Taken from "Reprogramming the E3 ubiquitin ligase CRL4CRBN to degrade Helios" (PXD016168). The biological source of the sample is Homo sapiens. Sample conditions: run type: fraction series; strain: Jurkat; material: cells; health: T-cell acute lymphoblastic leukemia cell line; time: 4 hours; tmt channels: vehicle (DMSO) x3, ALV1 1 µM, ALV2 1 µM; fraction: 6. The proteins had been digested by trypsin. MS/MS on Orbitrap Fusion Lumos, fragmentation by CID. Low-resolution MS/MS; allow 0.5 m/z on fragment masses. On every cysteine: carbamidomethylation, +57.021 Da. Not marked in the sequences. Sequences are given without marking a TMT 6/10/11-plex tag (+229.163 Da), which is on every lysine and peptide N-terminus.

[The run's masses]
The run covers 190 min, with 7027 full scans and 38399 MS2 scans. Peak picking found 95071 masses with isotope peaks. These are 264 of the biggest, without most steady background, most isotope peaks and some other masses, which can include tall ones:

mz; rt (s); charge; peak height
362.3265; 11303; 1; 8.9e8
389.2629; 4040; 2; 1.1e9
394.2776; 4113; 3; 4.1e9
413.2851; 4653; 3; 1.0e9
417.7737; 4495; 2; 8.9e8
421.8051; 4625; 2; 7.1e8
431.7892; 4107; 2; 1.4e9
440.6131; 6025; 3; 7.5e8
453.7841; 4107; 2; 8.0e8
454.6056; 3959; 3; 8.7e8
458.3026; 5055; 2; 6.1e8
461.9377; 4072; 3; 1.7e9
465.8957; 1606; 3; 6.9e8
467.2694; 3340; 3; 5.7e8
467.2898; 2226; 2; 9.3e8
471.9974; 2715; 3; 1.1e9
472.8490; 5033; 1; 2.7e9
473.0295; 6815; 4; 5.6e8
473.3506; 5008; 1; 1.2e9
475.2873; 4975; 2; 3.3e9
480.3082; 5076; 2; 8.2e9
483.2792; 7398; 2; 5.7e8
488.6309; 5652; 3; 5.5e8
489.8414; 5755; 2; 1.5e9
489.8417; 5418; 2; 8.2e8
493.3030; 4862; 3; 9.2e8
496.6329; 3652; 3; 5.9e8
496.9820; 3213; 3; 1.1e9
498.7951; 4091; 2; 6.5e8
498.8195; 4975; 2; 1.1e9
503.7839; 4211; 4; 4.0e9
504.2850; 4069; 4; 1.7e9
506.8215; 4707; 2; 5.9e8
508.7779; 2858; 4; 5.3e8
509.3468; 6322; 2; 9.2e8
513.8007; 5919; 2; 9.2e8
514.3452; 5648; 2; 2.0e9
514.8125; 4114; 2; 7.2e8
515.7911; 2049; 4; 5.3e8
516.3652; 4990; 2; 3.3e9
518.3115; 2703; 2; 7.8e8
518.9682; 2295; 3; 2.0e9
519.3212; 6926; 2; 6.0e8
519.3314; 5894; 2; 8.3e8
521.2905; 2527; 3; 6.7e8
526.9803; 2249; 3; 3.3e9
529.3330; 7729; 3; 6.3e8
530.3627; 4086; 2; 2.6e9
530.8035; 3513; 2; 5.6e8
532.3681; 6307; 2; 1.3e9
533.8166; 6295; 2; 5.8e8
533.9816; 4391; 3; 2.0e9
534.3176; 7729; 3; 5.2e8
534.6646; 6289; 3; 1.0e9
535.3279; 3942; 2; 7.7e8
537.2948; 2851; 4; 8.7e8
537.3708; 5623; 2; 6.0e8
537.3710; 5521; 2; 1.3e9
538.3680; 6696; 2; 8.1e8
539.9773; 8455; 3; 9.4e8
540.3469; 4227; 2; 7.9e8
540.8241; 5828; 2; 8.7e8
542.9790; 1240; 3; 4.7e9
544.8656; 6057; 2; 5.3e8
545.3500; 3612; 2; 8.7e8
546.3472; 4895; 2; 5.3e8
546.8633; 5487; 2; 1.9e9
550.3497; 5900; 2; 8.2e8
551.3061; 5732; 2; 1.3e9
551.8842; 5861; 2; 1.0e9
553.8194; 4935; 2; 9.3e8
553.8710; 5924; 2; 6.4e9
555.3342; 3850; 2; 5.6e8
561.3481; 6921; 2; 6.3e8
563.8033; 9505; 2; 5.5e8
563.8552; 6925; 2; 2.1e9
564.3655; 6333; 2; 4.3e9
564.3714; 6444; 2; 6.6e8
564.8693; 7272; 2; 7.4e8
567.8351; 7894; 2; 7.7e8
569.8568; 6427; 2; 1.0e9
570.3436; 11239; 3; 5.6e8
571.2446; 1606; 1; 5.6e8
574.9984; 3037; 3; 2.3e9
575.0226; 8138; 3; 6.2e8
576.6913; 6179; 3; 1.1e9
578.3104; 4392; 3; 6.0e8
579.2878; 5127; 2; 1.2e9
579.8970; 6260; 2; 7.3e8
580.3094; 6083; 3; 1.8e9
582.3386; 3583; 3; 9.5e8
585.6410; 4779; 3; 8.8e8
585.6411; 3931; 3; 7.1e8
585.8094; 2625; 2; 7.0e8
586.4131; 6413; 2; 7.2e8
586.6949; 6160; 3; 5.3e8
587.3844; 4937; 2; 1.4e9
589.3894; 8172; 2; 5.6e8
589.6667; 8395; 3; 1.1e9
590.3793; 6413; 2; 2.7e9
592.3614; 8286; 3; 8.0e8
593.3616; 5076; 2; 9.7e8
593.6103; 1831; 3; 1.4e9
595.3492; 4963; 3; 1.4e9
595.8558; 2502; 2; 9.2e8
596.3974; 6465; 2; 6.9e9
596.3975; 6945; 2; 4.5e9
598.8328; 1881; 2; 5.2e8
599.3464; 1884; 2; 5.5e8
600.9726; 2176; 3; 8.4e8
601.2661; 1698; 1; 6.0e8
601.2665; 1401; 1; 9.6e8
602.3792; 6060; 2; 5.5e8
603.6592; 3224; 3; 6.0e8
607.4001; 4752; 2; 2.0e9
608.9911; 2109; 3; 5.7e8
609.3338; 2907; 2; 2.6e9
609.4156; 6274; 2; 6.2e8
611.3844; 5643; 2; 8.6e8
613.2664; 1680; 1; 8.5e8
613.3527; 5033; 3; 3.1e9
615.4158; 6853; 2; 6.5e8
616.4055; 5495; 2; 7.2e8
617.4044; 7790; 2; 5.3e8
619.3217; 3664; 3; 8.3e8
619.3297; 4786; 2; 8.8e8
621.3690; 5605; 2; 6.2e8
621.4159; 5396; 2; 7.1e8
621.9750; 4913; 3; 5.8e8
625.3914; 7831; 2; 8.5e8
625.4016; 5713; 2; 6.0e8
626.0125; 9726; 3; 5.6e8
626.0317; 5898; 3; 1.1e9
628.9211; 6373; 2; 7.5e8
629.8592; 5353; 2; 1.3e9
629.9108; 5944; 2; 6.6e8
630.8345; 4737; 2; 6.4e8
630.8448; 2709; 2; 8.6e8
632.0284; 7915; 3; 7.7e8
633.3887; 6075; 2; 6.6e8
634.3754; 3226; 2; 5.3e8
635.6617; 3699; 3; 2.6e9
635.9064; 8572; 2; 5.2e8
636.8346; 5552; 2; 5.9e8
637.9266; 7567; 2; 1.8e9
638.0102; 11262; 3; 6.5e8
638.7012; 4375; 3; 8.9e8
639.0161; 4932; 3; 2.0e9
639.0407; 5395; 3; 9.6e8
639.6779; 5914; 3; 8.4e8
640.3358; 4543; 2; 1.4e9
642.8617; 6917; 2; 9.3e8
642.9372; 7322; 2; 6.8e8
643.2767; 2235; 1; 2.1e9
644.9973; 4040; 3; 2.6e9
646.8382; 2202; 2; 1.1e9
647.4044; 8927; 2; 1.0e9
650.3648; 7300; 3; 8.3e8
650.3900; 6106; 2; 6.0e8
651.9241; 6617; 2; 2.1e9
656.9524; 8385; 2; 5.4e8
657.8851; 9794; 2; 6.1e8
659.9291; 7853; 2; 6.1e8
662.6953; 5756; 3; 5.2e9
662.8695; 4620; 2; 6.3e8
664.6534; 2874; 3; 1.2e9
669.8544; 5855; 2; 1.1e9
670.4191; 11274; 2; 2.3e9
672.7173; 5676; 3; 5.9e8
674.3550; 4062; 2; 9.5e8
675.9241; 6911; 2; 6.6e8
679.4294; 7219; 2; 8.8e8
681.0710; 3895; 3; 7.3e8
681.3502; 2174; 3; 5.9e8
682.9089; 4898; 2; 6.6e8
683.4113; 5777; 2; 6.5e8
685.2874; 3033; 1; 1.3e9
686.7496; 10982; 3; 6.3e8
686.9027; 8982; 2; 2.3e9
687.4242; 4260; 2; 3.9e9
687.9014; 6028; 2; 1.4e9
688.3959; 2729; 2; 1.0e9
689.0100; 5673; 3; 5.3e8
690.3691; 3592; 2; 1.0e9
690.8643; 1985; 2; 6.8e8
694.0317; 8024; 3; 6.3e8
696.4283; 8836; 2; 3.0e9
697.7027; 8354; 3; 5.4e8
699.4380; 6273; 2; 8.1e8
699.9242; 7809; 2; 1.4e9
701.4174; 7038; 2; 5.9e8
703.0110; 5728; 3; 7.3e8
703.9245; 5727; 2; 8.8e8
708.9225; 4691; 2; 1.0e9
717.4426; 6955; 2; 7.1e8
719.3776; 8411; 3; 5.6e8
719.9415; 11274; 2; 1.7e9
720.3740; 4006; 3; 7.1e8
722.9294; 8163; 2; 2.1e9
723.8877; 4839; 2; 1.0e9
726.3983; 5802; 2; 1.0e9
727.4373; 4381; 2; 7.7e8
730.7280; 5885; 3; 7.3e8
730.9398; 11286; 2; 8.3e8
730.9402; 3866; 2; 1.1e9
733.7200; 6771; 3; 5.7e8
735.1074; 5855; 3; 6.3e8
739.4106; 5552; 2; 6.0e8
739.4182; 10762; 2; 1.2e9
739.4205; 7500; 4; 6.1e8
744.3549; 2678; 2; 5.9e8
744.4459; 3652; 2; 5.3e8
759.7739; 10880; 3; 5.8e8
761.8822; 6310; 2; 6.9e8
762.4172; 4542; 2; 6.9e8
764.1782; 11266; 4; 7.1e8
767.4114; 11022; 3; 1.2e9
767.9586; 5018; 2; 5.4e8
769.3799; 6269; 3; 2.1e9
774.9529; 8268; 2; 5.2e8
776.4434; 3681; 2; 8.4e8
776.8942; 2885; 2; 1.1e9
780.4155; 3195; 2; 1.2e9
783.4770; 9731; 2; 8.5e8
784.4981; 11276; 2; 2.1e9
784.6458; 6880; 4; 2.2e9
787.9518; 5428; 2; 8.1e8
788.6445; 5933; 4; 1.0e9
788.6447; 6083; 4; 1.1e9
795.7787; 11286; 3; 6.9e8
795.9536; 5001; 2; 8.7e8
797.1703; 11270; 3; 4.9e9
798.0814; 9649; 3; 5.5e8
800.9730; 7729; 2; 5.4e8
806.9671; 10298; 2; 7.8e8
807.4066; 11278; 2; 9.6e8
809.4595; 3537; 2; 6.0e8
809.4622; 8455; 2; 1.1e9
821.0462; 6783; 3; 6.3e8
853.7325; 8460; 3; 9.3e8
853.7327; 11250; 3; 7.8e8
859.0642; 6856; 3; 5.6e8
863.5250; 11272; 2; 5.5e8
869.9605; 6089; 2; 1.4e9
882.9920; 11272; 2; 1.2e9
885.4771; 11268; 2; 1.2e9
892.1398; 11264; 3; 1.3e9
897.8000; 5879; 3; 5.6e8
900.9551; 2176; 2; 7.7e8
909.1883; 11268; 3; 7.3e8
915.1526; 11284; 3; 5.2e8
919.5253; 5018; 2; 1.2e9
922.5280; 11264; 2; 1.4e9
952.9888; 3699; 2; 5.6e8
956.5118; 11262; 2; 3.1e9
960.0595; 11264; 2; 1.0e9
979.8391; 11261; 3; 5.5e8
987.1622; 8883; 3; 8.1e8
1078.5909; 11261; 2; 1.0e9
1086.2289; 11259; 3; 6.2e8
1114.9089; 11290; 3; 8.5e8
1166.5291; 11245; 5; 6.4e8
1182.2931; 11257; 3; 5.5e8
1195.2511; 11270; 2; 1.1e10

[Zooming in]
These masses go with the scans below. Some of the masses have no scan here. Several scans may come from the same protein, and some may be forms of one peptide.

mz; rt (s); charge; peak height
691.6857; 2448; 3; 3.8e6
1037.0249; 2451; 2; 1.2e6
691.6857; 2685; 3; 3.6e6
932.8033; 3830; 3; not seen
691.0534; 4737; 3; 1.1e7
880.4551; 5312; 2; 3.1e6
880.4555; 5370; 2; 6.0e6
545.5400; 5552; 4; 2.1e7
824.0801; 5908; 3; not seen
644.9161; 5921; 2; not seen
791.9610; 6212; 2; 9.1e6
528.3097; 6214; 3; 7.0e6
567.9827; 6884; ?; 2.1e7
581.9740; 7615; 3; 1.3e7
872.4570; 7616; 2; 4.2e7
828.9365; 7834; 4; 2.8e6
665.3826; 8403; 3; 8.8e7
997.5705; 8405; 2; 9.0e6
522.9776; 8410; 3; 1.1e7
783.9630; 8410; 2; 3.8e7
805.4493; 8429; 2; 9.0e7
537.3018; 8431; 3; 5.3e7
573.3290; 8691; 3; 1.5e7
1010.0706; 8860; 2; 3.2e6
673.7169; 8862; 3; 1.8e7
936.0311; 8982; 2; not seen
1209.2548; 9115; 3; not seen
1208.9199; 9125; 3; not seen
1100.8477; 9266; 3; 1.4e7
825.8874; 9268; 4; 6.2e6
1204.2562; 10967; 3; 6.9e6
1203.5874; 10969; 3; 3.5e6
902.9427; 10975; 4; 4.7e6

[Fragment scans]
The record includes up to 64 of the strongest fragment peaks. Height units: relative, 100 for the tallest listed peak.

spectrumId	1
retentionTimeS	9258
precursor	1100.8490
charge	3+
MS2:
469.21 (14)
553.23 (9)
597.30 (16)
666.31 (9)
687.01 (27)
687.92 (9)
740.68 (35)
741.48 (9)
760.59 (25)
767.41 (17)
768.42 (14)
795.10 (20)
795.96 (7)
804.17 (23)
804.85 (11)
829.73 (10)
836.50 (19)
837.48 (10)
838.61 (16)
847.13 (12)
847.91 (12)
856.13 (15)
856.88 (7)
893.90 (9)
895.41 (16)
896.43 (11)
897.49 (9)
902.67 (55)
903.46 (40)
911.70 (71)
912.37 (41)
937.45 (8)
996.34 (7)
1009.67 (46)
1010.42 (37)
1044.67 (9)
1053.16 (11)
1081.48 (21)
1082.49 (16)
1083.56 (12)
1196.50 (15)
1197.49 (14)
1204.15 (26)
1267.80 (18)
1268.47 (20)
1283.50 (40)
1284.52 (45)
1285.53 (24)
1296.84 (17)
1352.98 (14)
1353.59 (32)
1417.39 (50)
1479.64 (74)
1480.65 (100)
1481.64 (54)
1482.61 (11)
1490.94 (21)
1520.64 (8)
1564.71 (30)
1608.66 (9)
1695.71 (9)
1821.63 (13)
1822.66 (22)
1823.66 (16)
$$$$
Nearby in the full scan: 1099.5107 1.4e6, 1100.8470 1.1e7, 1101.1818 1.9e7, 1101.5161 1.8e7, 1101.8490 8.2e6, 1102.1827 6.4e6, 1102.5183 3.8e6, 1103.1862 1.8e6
Fragment annotation:
469.21: y3
553.23: b3
597.30: y4
666.31: b4
687.01: b10++
740.68: y13++
760.59: b11++
767.41: y6
804.85: y14++
836.50: b6
837.48: b6 iso1
895.41: y7
896.43: y7 iso1
911.70: b14++
937.45: b7
1009.67: b16++
1053.16: b17++
1081.48: y9
1082.49: y9 iso1
1196.50: y10
1197.49: y10 iso1
1267.80: b21++
1283.50: y11
1352.98: b23++
1479.64: y13
1821.63: b14
Ranking:
1. AHDLGITCCDFSSQPVSDGEQGLQFFR: secure

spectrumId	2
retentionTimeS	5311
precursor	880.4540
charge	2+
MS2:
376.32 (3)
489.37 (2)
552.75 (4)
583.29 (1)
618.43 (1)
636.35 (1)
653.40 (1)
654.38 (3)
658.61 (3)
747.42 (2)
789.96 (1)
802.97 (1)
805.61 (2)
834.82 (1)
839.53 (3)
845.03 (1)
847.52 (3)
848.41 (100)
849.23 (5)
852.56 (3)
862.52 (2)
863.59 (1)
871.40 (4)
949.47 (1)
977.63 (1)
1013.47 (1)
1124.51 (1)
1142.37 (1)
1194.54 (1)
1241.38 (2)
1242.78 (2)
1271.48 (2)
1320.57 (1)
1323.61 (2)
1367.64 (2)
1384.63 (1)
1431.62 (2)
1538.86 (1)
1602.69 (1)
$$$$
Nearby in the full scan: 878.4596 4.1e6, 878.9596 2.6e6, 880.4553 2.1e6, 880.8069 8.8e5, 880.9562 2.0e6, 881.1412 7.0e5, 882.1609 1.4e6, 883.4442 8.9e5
Fragment annotation:
376.32: y1
489.37: y2
636.35: b3
747.42: y4
871.40: prec-H2O++
1013.47: b6
1271.48: b8
1367.64: b9-NH3
1384.63: b9
1431.62: y9
Ranking:
1. VFCM(+15.99)TEEELK: probable

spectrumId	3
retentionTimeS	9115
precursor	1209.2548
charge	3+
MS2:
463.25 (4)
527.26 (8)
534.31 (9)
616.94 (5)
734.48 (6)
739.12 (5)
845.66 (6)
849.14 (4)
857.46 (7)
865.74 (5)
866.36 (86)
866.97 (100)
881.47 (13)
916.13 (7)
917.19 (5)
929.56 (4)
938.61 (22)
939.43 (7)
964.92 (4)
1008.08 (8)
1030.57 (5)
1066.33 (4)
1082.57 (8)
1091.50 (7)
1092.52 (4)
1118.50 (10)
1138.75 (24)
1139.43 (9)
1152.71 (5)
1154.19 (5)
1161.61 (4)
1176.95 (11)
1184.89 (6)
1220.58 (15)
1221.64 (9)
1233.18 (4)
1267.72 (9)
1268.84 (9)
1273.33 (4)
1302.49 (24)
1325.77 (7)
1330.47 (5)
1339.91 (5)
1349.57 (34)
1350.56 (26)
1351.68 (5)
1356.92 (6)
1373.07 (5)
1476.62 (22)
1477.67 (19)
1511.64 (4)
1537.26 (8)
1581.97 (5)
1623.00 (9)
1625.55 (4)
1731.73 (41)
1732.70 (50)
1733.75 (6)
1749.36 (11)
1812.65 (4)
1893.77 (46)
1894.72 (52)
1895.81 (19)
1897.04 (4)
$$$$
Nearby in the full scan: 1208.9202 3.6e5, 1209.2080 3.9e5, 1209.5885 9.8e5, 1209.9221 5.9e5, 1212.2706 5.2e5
Fragment annotation:
463.25: y2
534.31: y3
734.48: y5
857.46: y14-H2O++
866.36: y14++
881.47: b5
916.13: y15++
938.61: b15-H2O++
1030.57: b17-H2O++
1091.50: b7
1092.52: b7 iso1
1138.75: y20++
1220.58: b8
1221.64: b8 iso1
1267.72: y22++
1349.57: b9
1350.56: b9 iso1
1476.62: y11
1477.67: y11 iso1
1537.26: b26-H2O++
1731.73: y14
1732.70: y14 iso1
1893.77: b15
1894.72: b15 iso1
Ranking:
1. ELFDM(+15.99)PLEEPSSSSVPSAPEEEEETVASK picked at isotope +1: probable

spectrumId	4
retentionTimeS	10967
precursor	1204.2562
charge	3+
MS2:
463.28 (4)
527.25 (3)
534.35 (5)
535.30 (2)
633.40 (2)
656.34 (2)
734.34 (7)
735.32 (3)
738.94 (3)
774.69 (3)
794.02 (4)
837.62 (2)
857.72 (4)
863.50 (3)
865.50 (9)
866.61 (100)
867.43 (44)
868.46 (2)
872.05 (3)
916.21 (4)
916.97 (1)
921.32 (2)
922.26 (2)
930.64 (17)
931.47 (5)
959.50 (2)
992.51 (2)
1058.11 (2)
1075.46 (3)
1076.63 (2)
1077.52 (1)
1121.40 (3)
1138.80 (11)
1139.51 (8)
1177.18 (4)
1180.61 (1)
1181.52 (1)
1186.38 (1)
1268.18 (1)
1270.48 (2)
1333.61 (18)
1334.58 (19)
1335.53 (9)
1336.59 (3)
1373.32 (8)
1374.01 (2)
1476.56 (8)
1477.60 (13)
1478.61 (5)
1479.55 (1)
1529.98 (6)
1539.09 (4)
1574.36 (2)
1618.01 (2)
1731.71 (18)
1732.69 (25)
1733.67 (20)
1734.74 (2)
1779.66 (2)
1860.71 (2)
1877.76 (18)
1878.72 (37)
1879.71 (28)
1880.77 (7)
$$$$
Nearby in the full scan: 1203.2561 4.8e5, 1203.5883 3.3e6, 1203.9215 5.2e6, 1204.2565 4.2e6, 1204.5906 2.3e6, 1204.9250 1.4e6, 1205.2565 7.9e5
Fragment annotation:
463.28: y2
534.35: y3
535.30: y3 iso1
738.94: y11++
863.50: y6
865.50: b5
866.61: y14++
916.21: y15++
930.64: b15-H2O++
959.50: y16++
992.51: y7
1058.11: b18-H2O++
1075.46: b7
1076.63: b7 iso1
1121.40: y8
1138.80: y20++
1333.61: b9
1476.56: y11
1731.71: y14
1877.76: b15
Ranking:
1. ELFDMPLEEPSSSSVPSAPEEEEETVASK picked at isotope +2: secure

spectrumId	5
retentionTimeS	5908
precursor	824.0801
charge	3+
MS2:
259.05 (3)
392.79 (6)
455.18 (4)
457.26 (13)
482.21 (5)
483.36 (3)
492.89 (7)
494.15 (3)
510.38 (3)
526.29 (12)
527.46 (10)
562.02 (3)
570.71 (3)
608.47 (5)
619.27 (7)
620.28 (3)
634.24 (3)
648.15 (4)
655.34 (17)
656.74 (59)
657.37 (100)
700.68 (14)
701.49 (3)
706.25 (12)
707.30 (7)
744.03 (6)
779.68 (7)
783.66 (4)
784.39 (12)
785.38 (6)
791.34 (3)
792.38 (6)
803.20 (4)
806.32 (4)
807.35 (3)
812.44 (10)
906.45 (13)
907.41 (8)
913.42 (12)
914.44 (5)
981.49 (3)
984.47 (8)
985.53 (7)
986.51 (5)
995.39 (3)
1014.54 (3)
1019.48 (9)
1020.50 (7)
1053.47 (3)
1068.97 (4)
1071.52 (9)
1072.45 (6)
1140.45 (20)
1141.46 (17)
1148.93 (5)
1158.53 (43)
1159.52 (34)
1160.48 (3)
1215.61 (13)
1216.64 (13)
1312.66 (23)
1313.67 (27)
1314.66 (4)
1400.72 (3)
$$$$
Fragment annotation:
455.18: b3
457.26: b7++
482.21: y3
510.38: y8++
526.29: b4
570.71: b10-H2O++
608.47: y10++
619.27: y4
620.28: y4 iso1
655.34: b5
656.74: y11++
700.68: y12++
706.25: y5
707.30: y5 iso1
744.03: y13++
784.39: b6
785.38: b6 iso1
906.45: y7
907.41: y7 iso1
913.42: b7
914.44: b7 iso1
984.47: b8
1019.48: y8
1020.50: y8 iso1
1053.47: b9-H2O
1071.52: b9
1072.45: b9 iso1
1158.53: b10
1159.52: b10 iso1
1215.61: y10
1312.66: y11
Ranking:
1. GPAAEEEASSPPVLSLSHFCR: secure

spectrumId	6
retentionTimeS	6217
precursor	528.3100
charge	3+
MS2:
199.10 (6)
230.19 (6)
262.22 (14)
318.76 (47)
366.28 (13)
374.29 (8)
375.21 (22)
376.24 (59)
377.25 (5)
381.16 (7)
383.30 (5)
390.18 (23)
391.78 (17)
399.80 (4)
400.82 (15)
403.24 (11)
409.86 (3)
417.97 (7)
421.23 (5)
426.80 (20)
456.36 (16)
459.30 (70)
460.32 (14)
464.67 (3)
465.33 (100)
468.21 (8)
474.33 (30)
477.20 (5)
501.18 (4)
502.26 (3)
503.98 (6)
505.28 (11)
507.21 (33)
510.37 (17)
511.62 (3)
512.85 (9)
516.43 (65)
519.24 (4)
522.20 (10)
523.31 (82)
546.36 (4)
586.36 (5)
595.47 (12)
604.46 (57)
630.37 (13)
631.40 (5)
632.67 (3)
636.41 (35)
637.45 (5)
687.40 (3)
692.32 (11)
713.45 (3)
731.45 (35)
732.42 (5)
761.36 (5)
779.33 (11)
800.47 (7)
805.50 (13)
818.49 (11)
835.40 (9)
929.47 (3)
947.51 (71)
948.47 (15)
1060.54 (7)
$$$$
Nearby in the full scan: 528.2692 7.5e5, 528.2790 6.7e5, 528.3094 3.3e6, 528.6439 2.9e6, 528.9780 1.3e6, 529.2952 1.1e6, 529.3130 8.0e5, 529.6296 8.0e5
Fragment annotation:
262.22: y2++
318.76: y3++
366.28: b5++
376.24: y1
377.25: y1 iso1
383.30: y4++
400.82: b6-H2O++
409.86: b6++
426.80: y5++
465.33: b7-H2O++
468.21: y6-H2O++
474.33: b7++
477.20: y6++
505.28: y2-H2O
523.31: y2
595.47: b9-H2O++
604.46: b9++
630.37: b4
631.40: b4 iso1
636.41: y3
637.45: y3 iso1
713.45: b5-H2O
731.45: b5
732.42: b5 iso1
800.47: b6-H2O
818.49: b6
835.40: y5-NH3
929.47: b7-H2O
947.51: b7
948.47: b7 iso1
1060.54: b8
Ranking:
1. ISSLTSEIM(+15.99)K: secure

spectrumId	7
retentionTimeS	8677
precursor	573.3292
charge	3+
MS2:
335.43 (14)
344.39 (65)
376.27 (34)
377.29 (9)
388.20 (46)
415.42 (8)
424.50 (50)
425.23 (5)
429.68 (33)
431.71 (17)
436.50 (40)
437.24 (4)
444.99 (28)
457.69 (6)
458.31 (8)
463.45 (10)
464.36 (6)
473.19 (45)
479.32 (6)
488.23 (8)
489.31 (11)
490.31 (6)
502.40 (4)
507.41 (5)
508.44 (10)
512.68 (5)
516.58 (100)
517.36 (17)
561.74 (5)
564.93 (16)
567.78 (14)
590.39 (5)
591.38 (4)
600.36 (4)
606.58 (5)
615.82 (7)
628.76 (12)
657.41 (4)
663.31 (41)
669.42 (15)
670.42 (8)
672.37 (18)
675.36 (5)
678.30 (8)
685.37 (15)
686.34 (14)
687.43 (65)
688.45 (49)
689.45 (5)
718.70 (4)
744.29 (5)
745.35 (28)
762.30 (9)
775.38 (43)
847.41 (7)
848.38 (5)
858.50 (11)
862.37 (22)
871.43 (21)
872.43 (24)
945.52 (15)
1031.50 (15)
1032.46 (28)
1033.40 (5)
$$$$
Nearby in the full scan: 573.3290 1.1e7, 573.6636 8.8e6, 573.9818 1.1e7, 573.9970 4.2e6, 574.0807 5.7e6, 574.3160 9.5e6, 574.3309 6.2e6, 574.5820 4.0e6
Fragment annotation:
344.39: y4++
376.27: y1
377.29: y1 iso1
424.50: y5++
436.50: b5++
458.31: b2
489.31: y2
507.41: b6-H2O++
508.44: y6-H2O++
516.58: b6++
564.93: b7++ or y7-H2O++
590.39: y3
657.41: a4
669.42: y4-H2O
685.37: b4
687.43: y4
847.41: y5
871.43: b5
1031.50: b6
Ranking:
1. EVNLWCPTLK: secure

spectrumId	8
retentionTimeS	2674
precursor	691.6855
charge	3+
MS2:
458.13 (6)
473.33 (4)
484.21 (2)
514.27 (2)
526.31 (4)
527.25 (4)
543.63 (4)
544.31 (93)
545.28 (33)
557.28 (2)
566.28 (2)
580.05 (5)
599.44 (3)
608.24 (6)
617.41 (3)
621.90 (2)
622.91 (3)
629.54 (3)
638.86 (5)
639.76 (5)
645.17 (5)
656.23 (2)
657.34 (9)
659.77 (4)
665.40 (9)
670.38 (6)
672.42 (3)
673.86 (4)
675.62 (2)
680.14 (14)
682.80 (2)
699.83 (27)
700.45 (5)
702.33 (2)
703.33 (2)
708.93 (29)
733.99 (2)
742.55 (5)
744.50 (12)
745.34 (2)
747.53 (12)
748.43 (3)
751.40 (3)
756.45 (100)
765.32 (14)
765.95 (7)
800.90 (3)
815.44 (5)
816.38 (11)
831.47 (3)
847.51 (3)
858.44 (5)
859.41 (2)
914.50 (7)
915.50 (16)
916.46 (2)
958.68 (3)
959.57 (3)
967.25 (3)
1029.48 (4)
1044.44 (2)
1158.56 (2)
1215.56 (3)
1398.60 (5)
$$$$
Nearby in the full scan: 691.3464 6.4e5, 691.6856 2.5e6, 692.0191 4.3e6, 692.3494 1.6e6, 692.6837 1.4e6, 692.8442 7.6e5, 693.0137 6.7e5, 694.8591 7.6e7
Fragment annotation:
526.31: y5-H2O
527.25: y5-NH3
544.31: y5
545.28: y5 iso1
657.34: y6
665.40: b11++
699.83: b12-H2O++
703.33: b5
708.93: b12++
744.50: y7
745.34: y7 iso1
756.45: b13-H2O++
765.32: b13++
816.38: b6
858.44: y8
859.41: y8 iso1
915.50: b7
916.46: b7 iso1
1029.48: b8
1044.44: y10
1158.56: y11
1215.56: b10
Ranking:
1. ATEN(+0.98)GLVNGENSIPNGTR: uncertain
2. ATENGLVN(+0.98)GENSIPNGTR: outside chance

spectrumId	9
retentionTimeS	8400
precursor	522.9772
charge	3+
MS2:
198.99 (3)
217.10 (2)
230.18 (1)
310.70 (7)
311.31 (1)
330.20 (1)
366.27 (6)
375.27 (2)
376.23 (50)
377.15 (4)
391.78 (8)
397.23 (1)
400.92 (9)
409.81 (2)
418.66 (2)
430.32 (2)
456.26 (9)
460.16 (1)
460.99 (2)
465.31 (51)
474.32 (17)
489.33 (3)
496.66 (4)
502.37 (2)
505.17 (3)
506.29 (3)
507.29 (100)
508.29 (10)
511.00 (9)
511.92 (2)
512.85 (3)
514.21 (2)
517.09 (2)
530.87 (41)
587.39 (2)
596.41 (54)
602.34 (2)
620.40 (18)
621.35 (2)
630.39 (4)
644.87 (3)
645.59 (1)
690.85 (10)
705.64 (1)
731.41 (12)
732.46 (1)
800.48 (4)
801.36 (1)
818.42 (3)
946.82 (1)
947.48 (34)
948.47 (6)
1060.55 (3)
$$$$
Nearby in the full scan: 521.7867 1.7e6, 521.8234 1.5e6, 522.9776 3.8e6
Against scan 6, the neutral mass is about 16.00 Da lighter. The peaks in common include that scan's b4, b5, b6, b7, b7++, b8 and y1. Shifted by that mass, divided by the ion's charge: scan 6's b9++ to 596.41, y2 to 507.29, y3 to 620.40, y3++ to 310.70, y4++ to 375.27.
Fragment annotation:
310.70: y3++
375.27: y4++
376.23: y1
377.15: y1 iso1
400.92: b6-H2O++
418.66: y5++
465.31: b7-H2O++
474.32: b7++
507.29: y2
508.29: y2 iso1
530.87: b8++
587.39: b9-H2O++
596.41: b9++
620.40: y3
621.35: y3 iso1
630.39: b4
731.41: b5
732.46: b5 iso1
800.48: b6-H2O
801.36: b6-H2O iso1
818.42: b6
947.48: b7
948.47: b7 iso1
1060.55: b8
Ranking:
1. ISSLTSEIMK: secure

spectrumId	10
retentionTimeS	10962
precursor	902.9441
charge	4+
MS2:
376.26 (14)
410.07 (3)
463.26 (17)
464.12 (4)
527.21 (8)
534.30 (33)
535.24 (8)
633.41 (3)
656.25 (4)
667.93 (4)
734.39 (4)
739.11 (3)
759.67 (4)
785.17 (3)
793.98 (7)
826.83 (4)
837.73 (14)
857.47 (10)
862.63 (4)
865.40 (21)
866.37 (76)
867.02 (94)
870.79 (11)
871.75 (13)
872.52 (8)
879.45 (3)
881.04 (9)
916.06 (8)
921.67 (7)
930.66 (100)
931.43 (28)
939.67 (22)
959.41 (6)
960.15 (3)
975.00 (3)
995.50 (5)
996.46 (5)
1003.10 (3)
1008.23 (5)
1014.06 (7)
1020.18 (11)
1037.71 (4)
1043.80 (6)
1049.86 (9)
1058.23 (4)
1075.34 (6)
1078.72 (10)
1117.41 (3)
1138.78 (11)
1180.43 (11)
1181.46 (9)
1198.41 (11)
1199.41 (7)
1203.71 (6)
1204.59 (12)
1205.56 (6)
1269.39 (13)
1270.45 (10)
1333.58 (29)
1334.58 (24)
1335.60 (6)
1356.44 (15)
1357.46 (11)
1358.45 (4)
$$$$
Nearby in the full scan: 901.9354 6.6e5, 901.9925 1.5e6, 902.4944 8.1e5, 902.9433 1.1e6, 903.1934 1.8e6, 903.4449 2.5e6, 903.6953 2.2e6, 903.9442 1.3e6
Fragment annotation:
376.26: y1
463.26: y2
464.12: y2 iso1
534.30: y3
535.24: y3 iso1
633.41: y4
857.47: y14-H2O++
865.40: b5
866.37: y14++
881.04: b14-H2O++
916.06: y15++
930.66: b15-H2O++
939.67: b15++
959.41: y16++
1003.10: y17++
1138.78: y20++
1180.43: b20++
1204.59: b8
1205.56: b8 iso1
1333.58: b9
1334.58: b9 iso1
Ranking:
1. ELFDMPLEEPSSSSVPSAPEEEEETVASK: secure

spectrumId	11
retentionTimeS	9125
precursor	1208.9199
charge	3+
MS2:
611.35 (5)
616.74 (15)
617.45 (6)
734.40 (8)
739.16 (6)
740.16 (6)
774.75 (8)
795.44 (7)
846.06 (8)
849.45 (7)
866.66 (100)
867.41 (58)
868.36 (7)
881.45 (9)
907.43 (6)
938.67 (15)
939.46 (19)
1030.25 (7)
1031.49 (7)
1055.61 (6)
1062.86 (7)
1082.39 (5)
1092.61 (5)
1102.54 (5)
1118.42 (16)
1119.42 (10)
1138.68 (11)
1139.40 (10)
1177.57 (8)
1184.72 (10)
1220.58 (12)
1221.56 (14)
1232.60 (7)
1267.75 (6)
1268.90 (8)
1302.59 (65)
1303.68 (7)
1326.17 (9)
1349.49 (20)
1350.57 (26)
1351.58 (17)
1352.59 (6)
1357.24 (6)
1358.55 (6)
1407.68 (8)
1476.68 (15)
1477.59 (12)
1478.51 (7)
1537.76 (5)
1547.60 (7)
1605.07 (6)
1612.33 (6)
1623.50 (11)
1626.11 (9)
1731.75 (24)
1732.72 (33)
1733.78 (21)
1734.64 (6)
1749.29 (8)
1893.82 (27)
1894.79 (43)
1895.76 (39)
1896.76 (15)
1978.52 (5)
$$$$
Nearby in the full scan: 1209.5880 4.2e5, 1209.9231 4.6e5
Relative to scan 10, the neutral mass is about 15.99 Da heavier. Shared peaks include that scan's y14++ and y20++. Moved by the same mass: scan 10's b5 to 881.45, b8 to 1220.58, b9 to 1349.49.
Fragment annotation:
866.66: y14++
881.45: b5
938.67: b15-H2O++
1138.68: y20++
1220.58: b8
1232.60: y9-H2O
1267.75: y22++
1349.49: b9
1476.68: y11
1477.59: y11 iso1
1547.60: y12
1731.75: y14
1893.82: b15
Ranking:
1. ELFDM(+15.99)PLEEPSSSSVPSAPEEEEETVASK: probable

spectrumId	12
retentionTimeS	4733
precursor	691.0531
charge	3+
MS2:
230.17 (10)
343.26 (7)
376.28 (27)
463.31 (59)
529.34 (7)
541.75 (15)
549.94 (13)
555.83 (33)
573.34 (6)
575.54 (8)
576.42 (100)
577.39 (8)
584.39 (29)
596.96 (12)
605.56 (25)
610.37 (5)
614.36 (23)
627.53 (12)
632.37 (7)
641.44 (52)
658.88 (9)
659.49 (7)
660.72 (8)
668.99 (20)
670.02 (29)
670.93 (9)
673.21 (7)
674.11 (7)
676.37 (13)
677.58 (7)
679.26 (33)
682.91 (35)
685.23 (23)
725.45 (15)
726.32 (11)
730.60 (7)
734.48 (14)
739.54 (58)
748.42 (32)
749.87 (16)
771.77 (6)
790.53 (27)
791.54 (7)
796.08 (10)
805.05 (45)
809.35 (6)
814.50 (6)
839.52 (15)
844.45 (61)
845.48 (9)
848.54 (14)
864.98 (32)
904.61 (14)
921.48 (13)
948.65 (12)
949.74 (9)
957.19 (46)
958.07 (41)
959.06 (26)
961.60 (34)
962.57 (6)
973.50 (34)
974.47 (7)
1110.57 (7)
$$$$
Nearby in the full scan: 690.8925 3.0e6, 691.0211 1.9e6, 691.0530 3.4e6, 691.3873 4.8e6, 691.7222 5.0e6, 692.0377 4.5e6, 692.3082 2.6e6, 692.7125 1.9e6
Fragment annotation:
376.28: y1
463.31: y2
529.34: b3
549.94: y8++
555.83: b8++
576.42: y3
577.39: y3 iso1
584.39: b9++
605.56: y9-H2O++
614.36: y9++
632.37: b10-H2O++
641.44: b10++
682.91: b11-H2O++
685.23: prec-H2O+++
739.54: b12-H2O++
748.42: b12++
790.53: y5
791.54: y5 iso1
796.08: b13-H2O++
805.05: b13++
839.52: b14-H2O++
844.45: b6
845.48: b6 iso1
848.54: b14++
904.61: y6
961.60: y7
962.57: y7 iso1
973.50: b7
974.47: b7 iso1
1110.57: b8
Ranking:
1. GIELSDEHGNTILSK: secure

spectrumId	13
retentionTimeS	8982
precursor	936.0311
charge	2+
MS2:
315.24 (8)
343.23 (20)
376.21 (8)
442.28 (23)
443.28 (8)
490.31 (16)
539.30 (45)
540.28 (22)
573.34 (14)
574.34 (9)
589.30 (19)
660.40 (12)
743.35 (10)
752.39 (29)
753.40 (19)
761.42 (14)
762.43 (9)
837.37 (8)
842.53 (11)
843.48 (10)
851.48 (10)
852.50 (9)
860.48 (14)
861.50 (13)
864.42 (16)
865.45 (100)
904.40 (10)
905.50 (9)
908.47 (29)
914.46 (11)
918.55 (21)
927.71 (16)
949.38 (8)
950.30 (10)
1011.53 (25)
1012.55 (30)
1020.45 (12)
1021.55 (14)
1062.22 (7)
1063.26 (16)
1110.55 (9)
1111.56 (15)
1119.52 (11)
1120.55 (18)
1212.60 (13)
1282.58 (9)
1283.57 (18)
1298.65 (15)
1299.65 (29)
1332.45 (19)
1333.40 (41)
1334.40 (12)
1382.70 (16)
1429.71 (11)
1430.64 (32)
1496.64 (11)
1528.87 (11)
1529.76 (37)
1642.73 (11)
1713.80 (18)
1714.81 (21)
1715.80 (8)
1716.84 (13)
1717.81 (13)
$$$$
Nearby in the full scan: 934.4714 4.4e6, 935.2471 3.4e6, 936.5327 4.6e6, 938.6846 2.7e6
Fragment annotation:
315.24: a1
343.23: b1
376.21: y1
442.28: b2
443.28: b2 iso1
490.31: y2
573.34: b3
589.30: y3
660.40: b4
743.35: b5-H2O
752.39: y4
761.42: b5
762.43: b5 iso1
842.53: b6-H2O
851.48: y5
860.48: b6
1011.53: y6
1020.45: b7
1110.55: y7
1119.52: b8
1282.58: b9
1298.65: y9
1429.71: y10
1528.87: y11
Ranking:
1. IVMSTVCVYVNK: secure

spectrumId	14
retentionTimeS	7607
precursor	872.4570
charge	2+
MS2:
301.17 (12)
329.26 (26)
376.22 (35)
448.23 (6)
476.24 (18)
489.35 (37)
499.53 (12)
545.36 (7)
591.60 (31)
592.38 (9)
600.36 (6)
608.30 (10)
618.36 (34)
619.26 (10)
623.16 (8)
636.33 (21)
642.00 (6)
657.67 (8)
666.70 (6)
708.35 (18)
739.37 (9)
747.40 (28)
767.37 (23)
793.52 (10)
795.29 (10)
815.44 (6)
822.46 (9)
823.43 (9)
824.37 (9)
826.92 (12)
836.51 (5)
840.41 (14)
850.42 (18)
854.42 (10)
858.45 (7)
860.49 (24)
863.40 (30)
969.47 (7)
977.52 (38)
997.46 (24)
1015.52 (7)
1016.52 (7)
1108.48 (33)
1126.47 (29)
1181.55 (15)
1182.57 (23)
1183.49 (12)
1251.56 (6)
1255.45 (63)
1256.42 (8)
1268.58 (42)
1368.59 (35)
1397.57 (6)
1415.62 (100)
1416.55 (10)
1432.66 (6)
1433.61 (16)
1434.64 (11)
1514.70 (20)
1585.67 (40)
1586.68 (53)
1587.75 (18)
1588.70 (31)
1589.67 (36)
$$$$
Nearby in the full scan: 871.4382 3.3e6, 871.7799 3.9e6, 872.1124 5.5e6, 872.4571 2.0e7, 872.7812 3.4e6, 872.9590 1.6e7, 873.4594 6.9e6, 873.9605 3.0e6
Against scan 2, this peptide measures about 15.99 Da lighter. Recurring here: scan 2's b3, y1, y2 and y4. Shifted by that mass: scan 2's b6 to 997.46, b8 to 1255.45, b9 to 1368.59, y9 to 1415.62.
Fragment annotation:
301.17: a1
329.26: b1
376.22: y1
448.23: a2
476.24: b2
489.35: y2
600.36: y3-H2O
608.30: a3
618.36: y3
619.26: y3 iso1
636.33: b3
708.35: y9++
739.37: a4
747.40: y4
767.37: b4
840.41: a5
850.42: b5-H2O
858.45: y5-H2O
863.40: prec-H2O++
969.47: a6
977.52: y6
997.46: b6
1108.48: y7
1126.47: b7
1251.56: y8-NH3
1255.45: b8
1256.42: b8 iso1
1268.58: y8
1368.59: b9
1397.57: y9-H2O
1415.62: y9
1416.55: y9 iso1
Ranking:
1. VFCMTEEELK: secure

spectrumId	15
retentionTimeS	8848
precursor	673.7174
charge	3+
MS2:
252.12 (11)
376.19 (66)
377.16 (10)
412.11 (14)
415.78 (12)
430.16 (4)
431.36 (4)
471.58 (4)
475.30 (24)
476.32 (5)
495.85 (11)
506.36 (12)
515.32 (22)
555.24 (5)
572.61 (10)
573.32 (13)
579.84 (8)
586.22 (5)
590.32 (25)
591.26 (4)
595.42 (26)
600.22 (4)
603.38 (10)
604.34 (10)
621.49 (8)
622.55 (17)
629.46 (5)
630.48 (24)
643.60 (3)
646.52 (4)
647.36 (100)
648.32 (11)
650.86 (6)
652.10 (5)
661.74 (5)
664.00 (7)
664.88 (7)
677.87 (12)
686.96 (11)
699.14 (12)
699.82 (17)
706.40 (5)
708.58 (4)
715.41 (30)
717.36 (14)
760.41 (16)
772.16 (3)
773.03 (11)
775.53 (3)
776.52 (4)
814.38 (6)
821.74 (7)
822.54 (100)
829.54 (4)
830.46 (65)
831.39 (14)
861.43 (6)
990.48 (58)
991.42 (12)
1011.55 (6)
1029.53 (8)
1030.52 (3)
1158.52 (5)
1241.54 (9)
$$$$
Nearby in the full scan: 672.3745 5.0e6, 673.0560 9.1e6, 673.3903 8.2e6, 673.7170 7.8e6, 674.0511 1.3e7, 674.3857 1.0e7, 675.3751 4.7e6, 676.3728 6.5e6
Fragment annotation:
376.19: y1
377.16: y1 iso1
415.78: b5++
475.30: y2
476.32: y2 iso1
495.85: b6++
506.36: y8-H2O++
515.32: y8++
573.32: y3-NH3
579.84: b8++
590.32: y3
591.26: y3 iso1
595.42: y9++
630.48: b9++
647.36: y4
648.32: y4 iso1
677.87: b10-H2O++
686.96: b10++
699.82: y11-NH3++ or y11-H2O++
706.40: b11-H2O++
708.58: y11++
715.41: b11++
717.36: b4
760.41: y5
773.03: b12++
822.54: b13++
829.54: y13-H2O++
830.46: b5
831.39: b5 iso1
861.43: y6
990.48: b6
991.42: b6 iso1
1011.55: y8-H2O
1029.53: y8
1030.52: y8 iso1
1158.52: b8
Ranking:
1. NPYLICPATIGDVK: secure

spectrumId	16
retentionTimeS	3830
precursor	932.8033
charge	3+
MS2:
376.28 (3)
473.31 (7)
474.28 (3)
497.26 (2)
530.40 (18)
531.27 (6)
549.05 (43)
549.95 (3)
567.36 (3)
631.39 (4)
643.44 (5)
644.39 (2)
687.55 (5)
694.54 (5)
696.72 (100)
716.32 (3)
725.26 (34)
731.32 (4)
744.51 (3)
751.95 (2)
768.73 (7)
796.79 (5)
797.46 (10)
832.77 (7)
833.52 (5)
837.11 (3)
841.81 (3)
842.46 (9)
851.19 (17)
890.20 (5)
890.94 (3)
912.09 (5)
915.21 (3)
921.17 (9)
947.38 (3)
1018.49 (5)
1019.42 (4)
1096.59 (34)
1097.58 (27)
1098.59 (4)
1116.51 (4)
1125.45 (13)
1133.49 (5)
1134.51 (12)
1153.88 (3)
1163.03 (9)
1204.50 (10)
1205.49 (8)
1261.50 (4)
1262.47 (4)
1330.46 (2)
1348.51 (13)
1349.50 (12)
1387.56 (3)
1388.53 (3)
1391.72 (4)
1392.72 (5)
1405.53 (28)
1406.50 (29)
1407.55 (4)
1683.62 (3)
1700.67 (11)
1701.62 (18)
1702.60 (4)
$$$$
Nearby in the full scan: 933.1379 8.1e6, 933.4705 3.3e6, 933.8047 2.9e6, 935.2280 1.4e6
Fragment annotation:
376.28: y1
473.31: y2
530.40: y3
531.27: y3 iso1
549.05: y9++
643.44: y4
644.39: y4 iso1
696.72: y12++
725.26: y13++
731.32: b4
744.51: y5
751.95: b13++
841.81: b15-H2O++
851.19: b15++
947.38: b6
1018.49: b7
1019.42: b7 iso1
1096.59: y9
1125.45: b21-H2O++ or b21-NH3++
1133.49: b8
1134.51: b21++
1163.03: b22++
1204.50: b9
1205.49: b9 iso1
1261.50: b10
1262.47: b10 iso1
1330.46: b11-H2O
1348.51: b11
1349.50: b11 iso1
1387.56: b12-H2O
1388.53: b12-NH3
1391.72: y12
1405.53: b12
1406.50: b12 iso1
1683.62: b15-NH3
1700.67: b15
Ranking:
1. DEEQSEADAGSGPPTPGPTTLGPK: secure

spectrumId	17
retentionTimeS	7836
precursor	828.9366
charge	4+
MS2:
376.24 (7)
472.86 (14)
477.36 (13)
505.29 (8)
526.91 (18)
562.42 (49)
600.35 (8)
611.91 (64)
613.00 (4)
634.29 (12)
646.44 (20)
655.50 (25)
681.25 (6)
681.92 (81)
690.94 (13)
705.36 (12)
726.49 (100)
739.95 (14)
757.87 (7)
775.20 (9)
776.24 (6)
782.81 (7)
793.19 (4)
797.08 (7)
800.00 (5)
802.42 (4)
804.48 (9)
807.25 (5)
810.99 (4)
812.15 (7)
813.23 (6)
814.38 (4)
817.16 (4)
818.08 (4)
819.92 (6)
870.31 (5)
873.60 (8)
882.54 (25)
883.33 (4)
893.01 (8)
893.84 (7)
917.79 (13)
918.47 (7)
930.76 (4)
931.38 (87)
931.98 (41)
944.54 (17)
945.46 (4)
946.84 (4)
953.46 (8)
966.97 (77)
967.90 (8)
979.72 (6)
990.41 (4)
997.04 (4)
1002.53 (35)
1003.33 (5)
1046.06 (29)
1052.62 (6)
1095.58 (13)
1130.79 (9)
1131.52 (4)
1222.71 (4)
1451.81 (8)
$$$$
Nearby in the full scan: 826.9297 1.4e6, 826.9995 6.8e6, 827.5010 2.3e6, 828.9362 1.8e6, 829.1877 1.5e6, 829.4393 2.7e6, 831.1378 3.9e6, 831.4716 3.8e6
Fragment annotation:
376.24: y1
472.86: y7++
477.36: b9++
505.29: y2
526.91: b10++
562.42: b11++
600.35: b4
611.91: b12++
634.29: y3
655.50: b13++
690.94: y13-H3PO4++ or b14++
705.36: y4
726.49: y14-H3PO4++ or b15++
739.95: y13++
775.20: b16++
804.48: prec-H3PO4++++
810.99: y15++
882.54: b8 or b19++
917.79: b20++ or y19-H3PO4++
931.38: y18++
944.54: y7
945.46: y7 iso1
966.97: y19++ or b21++
997.04: y21-H3PO4++
1002.53: y20++ or b22++
1046.06: y21++
1052.62: b10
1095.58: y22++
1222.71: b12
1451.81: b15 or y14-H3PO4
Ranking:
1. LASVPAGGAVAVSAAPGSAAPAAGS(+79.97)APAAAEEK: uncertain
2. LASVPAGGAVAVSAAPGS(+79.97)AAPAAGSAPAAAEEK: uncertain

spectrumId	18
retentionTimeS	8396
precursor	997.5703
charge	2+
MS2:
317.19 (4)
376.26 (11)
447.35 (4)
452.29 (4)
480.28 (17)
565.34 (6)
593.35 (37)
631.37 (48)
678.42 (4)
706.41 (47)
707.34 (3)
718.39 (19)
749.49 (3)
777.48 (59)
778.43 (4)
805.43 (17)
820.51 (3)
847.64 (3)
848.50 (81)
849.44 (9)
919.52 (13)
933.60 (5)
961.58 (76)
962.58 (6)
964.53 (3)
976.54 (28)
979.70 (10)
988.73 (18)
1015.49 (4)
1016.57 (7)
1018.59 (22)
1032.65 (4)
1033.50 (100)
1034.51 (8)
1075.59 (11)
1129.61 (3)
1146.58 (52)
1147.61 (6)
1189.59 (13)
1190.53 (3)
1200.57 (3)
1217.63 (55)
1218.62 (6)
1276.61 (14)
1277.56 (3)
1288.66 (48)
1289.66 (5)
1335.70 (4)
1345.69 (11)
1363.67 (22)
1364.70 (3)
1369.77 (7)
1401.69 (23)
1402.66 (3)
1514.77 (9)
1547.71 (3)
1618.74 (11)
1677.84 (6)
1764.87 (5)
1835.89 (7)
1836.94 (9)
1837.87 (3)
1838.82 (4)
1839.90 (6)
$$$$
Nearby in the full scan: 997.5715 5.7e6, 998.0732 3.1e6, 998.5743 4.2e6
Fragment annotation:
317.19: b1
376.26: y1
447.35: y2
452.29: a2
480.28: b2
565.34: a3
593.35: b3
631.37: y4
678.42: a4
706.41: b4
707.34: b4 iso1
718.39: y5
749.49: a5
777.48: b5
778.43: b5 iso1
805.43: y6
820.51: a6
848.50: b6
849.44: b6 iso1
919.52: y7
933.60: a7
961.58: b7
962.58: b7 iso1
976.54: y8
988.73: prec-H2O++
1015.49: y9-H2O
1016.57: y9-NH3
1018.59: b8
1033.50: y9
1034.51: y9 iso1
1075.59: b9
1129.61: y10-NH3
1146.58: y10
1147.61: y10 iso1
1189.59: b10
1190.53: b10 iso1
1200.57: y11-NH3
1217.63: y11
1218.62: y11 iso1
1276.61: b11
1277.56: b11 iso1
1288.66: y12
1289.66: y12 iso1
1335.70: a12
1345.69: b12-H2O
1363.67: b12
1364.70: b12 iso1
1401.69: y13
1402.66: y13 iso1
1514.77: y14
1547.71: b14
1618.74: b15
1677.84: y15
Ranking:
1. SYLLAALGGNSSPSAK: secure

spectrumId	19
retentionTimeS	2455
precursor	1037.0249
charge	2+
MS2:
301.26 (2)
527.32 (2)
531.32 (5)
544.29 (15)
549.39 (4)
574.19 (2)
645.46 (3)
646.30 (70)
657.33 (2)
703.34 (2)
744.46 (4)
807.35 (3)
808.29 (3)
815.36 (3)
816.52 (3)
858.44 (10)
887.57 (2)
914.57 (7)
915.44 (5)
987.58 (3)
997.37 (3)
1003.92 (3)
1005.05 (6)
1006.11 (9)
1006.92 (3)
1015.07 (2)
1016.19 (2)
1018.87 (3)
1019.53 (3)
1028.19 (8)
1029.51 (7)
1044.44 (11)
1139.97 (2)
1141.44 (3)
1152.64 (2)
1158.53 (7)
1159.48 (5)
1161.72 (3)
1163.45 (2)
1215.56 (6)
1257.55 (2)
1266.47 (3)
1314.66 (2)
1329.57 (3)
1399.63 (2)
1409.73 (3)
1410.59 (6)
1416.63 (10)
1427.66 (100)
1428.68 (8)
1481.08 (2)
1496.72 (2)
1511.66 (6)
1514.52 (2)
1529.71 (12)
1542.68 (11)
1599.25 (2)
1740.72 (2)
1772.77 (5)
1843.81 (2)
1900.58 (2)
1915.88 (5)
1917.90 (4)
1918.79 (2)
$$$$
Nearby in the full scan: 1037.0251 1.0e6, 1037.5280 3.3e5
Fragment annotation:
301.26: b1
531.32: b3
544.29: y5
646.30: b4
657.33: y6
703.34: b5
744.46: y7
816.52: b6
858.44: y8
915.44: b7
987.58: y9
1028.19: prec-H2O++
1029.51: b8
1044.44: y10
1141.44: y11-NH3
1158.53: y11
1159.48: y11 iso1
1215.56: b10
1257.55: y12
1329.57: b11
1399.63: b12-NH3
1409.73: y14-H2O
1410.59: y14-NH3
1416.63: b12
1427.66: y14
1428.68: y14 iso1
1511.66: b13-H2O
1529.71: b13
1542.68: y15
1772.77: y17
Ranking:
1. ATEN(+0.98)GLVNGENSIPNGTR: secure

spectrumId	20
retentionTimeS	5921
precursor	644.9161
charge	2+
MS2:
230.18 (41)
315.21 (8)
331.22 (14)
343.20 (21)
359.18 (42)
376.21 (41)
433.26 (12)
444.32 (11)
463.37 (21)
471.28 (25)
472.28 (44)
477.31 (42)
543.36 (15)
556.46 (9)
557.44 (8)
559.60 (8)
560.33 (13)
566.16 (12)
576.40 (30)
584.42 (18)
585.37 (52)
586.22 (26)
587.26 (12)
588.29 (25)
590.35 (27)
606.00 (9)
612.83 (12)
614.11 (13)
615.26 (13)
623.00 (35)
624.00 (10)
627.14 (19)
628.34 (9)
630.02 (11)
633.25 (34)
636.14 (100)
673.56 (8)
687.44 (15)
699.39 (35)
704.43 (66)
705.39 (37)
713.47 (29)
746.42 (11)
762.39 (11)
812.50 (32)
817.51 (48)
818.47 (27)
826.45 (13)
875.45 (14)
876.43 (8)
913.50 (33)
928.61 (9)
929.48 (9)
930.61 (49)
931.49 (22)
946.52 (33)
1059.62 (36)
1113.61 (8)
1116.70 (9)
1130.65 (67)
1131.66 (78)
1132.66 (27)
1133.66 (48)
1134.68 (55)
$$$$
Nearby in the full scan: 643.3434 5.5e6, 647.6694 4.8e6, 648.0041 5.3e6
Fragment annotation:
331.22: a1
359.18: b1
376.21: y1
444.32: a2
472.28: b2
477.31: y2
585.37: b3
586.22: b3 iso1
590.35: y3
636.14: prec-H2O++
687.44: y4-NH3
699.39: b4
704.43: y4
705.39: y4 iso1
812.50: b5
817.51: y5
818.47: y5 iso1
913.50: b6
930.61: y6
931.49: y6 iso1
Ranking:
1. ELLNLTK: probable
2. ELLQLSK: outside chance

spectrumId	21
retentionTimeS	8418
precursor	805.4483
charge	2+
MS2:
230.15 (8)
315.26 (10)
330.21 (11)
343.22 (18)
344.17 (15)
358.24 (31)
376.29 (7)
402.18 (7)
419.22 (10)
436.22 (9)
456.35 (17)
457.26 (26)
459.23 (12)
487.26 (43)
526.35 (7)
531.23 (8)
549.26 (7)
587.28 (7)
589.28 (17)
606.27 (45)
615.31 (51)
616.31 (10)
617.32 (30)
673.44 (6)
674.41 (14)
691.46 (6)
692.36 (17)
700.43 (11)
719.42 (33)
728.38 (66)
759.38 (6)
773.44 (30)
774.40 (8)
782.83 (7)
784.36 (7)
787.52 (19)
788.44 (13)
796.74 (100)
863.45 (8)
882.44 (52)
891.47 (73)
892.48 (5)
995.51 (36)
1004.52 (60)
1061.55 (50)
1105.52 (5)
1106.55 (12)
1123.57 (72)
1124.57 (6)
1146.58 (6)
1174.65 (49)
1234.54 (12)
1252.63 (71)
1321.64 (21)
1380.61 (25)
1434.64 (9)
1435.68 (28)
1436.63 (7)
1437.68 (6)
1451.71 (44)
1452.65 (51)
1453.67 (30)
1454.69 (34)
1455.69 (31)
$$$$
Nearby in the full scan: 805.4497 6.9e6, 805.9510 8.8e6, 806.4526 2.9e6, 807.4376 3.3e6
Fragment annotation:
330.21: a1
358.24: b1
419.22: y3-NH3
436.22: y3
459.23: a2
487.26: b2
531.23: y4-H2O
549.26: y4
587.28: a3
589.28: y5-NH3
606.27: y5
615.31: b3
616.31: b3 iso1
700.43: a4
719.42: y6
728.38: b4
796.74: prec-H2O++
863.45: a5
882.44: y7
891.47: b5
892.48: b5 iso1
995.51: y8
1004.52: b6
1061.55: b7
1105.52: y9-H2O
1106.55: y9-NH3
1123.57: y9
1124.57: y9 iso1
1146.58: a8
1174.65: b8
1234.54: y10-H2O
1252.63: y10
1321.64: b9
1435.68: b10
1436.63: b10 iso1
Ranking:
1. QEQLYLGLFNR: secure

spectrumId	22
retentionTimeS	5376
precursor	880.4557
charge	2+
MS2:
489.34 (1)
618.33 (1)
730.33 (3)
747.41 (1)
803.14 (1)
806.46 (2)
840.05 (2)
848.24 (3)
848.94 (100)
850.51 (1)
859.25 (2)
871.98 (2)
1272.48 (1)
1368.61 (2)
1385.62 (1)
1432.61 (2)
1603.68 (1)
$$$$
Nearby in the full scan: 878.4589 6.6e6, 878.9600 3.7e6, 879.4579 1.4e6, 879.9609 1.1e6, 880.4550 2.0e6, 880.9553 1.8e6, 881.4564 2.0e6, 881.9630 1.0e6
Fragment annotation:
489.34: y2
730.33: y4-NH3
747.41: y4
859.25: y5-NH3
Ranking:
1. VFCM(+15.99)TEEELK: probable

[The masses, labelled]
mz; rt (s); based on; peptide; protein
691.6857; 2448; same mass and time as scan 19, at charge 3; ATEN(+0.98)GLVNGENSIPNGTR; SETD3
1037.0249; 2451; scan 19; ATEN(+0.98)GLVNGENSIPNGTR; SETD3
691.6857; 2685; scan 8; ATEN(+0.98)GLVNGENSIPNGTR (uncertain); SETD3, if the peptide is right
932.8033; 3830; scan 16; DEEQSEADAGSGPPTPGPTTLGPK; SRCAP
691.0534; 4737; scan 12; GIELSDEHGNTILSK; ASPM
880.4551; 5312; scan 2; VFCM(+15.99)TEEELK; SETD3
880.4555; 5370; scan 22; VFCM(+15.99)TEEELK; SETD3
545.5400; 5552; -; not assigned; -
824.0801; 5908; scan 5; GPAAEEEASSPPVLSLSHFCR; ASPM
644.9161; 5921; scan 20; ELLNLTK; WDSUB1
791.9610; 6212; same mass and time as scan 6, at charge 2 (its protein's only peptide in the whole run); ISSLTSEIM(+15.99)K; HAUS3 (rests on one peptide)
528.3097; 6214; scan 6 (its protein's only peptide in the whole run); ISSLTSEIM(+15.99)K; HAUS3 (rests on one peptide)
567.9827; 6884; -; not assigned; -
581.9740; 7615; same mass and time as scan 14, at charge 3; VFCMTEEELK; SETD3
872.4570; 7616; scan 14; VFCMTEEELK; SETD3
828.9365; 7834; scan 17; LASVPAGGAVAVSAAPGSAAPAAGS(+79.97)APAAAEEK (site uncertain); RPLP2
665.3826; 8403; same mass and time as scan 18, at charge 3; SYLLAALGGNSSPSAK; RPLP2
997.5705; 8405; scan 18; SYLLAALGGNSSPSAK; RPLP2
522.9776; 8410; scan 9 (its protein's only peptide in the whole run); ISSLTSEIMK; HAUS3 (rests on one peptide)
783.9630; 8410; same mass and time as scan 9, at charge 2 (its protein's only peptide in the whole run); ISSLTSEIMK; HAUS3 (rests on one peptide)
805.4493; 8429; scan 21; QEQLYLGLFNR; SMARCAD1
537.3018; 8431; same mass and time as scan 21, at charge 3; QEQLYLGLFNR; SMARCAD1
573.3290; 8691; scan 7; EVNLWCPTLK; SMARCAD1
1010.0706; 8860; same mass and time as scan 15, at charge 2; NPYLICPATIGDVK; SCML2
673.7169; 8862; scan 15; NPYLICPATIGDVK; SCML2
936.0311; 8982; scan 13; IVMSTVCVYVNK; SCML2
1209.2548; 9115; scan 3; ELFDM(+15.99)PLEEPSSSSVPSAPEEEEETVASK picked at isotope +1; SRCAP
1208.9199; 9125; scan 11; ELFDM(+15.99)PLEEPSSSSVPSAPEEEEETVASK; SRCAP
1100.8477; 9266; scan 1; AHDLGITCCDFSSQPVSDGEQGLQFFR; WDSUB1
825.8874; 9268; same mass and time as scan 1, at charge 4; AHDLGITCCDFSSQPVSDGEQGLQFFR; WDSUB1
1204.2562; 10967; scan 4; ELFDMPLEEPSSSSVPSAPEEEEETVASK picked at isotope +2; SRCAP
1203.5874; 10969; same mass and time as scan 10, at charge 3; ELFDMPLEEPSSSSVPSAPEEEEETVASK; SRCAP
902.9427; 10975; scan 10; ELFDMPLEEPSSSSVPSAPEEEEETVASK; SRCAP

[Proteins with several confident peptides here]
- Scans 1 and 20: 2 peptides of WD repeat, SAM and U-box domain-containing protein 1 (WDSUB1, Q8N9V3). These scans cover residues 178-204 and 362-368 of its 476 residues.
- Scans 2, 14, 19 and 22: 2 peptides of Actin-histidine N-methyltransferase (SETD3, Q86TU7). These scans cover residues 387-396 and 547-564 of its 594 residues. Scan 8 may belong here too.
- Scans 3, 4, 10, 11 and 16: 2 peptides of Helicase SRCAP (SRCAP, Q6ZRS2). These scans cover residues 558-581 and 2208-2236 of its 3230 residues.
- Scans 5 and 12: 2 peptides of Abnormal spindle-like microcephaly-associated protein (ASPM, Q8IZT6). These scans cover residues 26-46 and 1020-1034 of its 3477 residues.
- Scans 7 and 21: 2 peptides of SWI/SNF-related matrix-associated actin-dependent regulator of chromatin subfamily A containing DEAD/H box 1 (SMARCAD1, Q9H4L7). These scans cover residues 563-572 and 747-757 of its 1026 residues.
- Scans 13 and 15: 2 peptides of Sex comb on midleg-like protein 2 (SCML2, Q9UQR0). These scans cover residues 185-198 and 352-363 of its 700 residues.
- Scans 17 and 18: 2 peptides of Large ribosomal subunit protein P2 (RPLP2, P05387). These scans cover residues 6-21 and 62-94 of its 115 residues.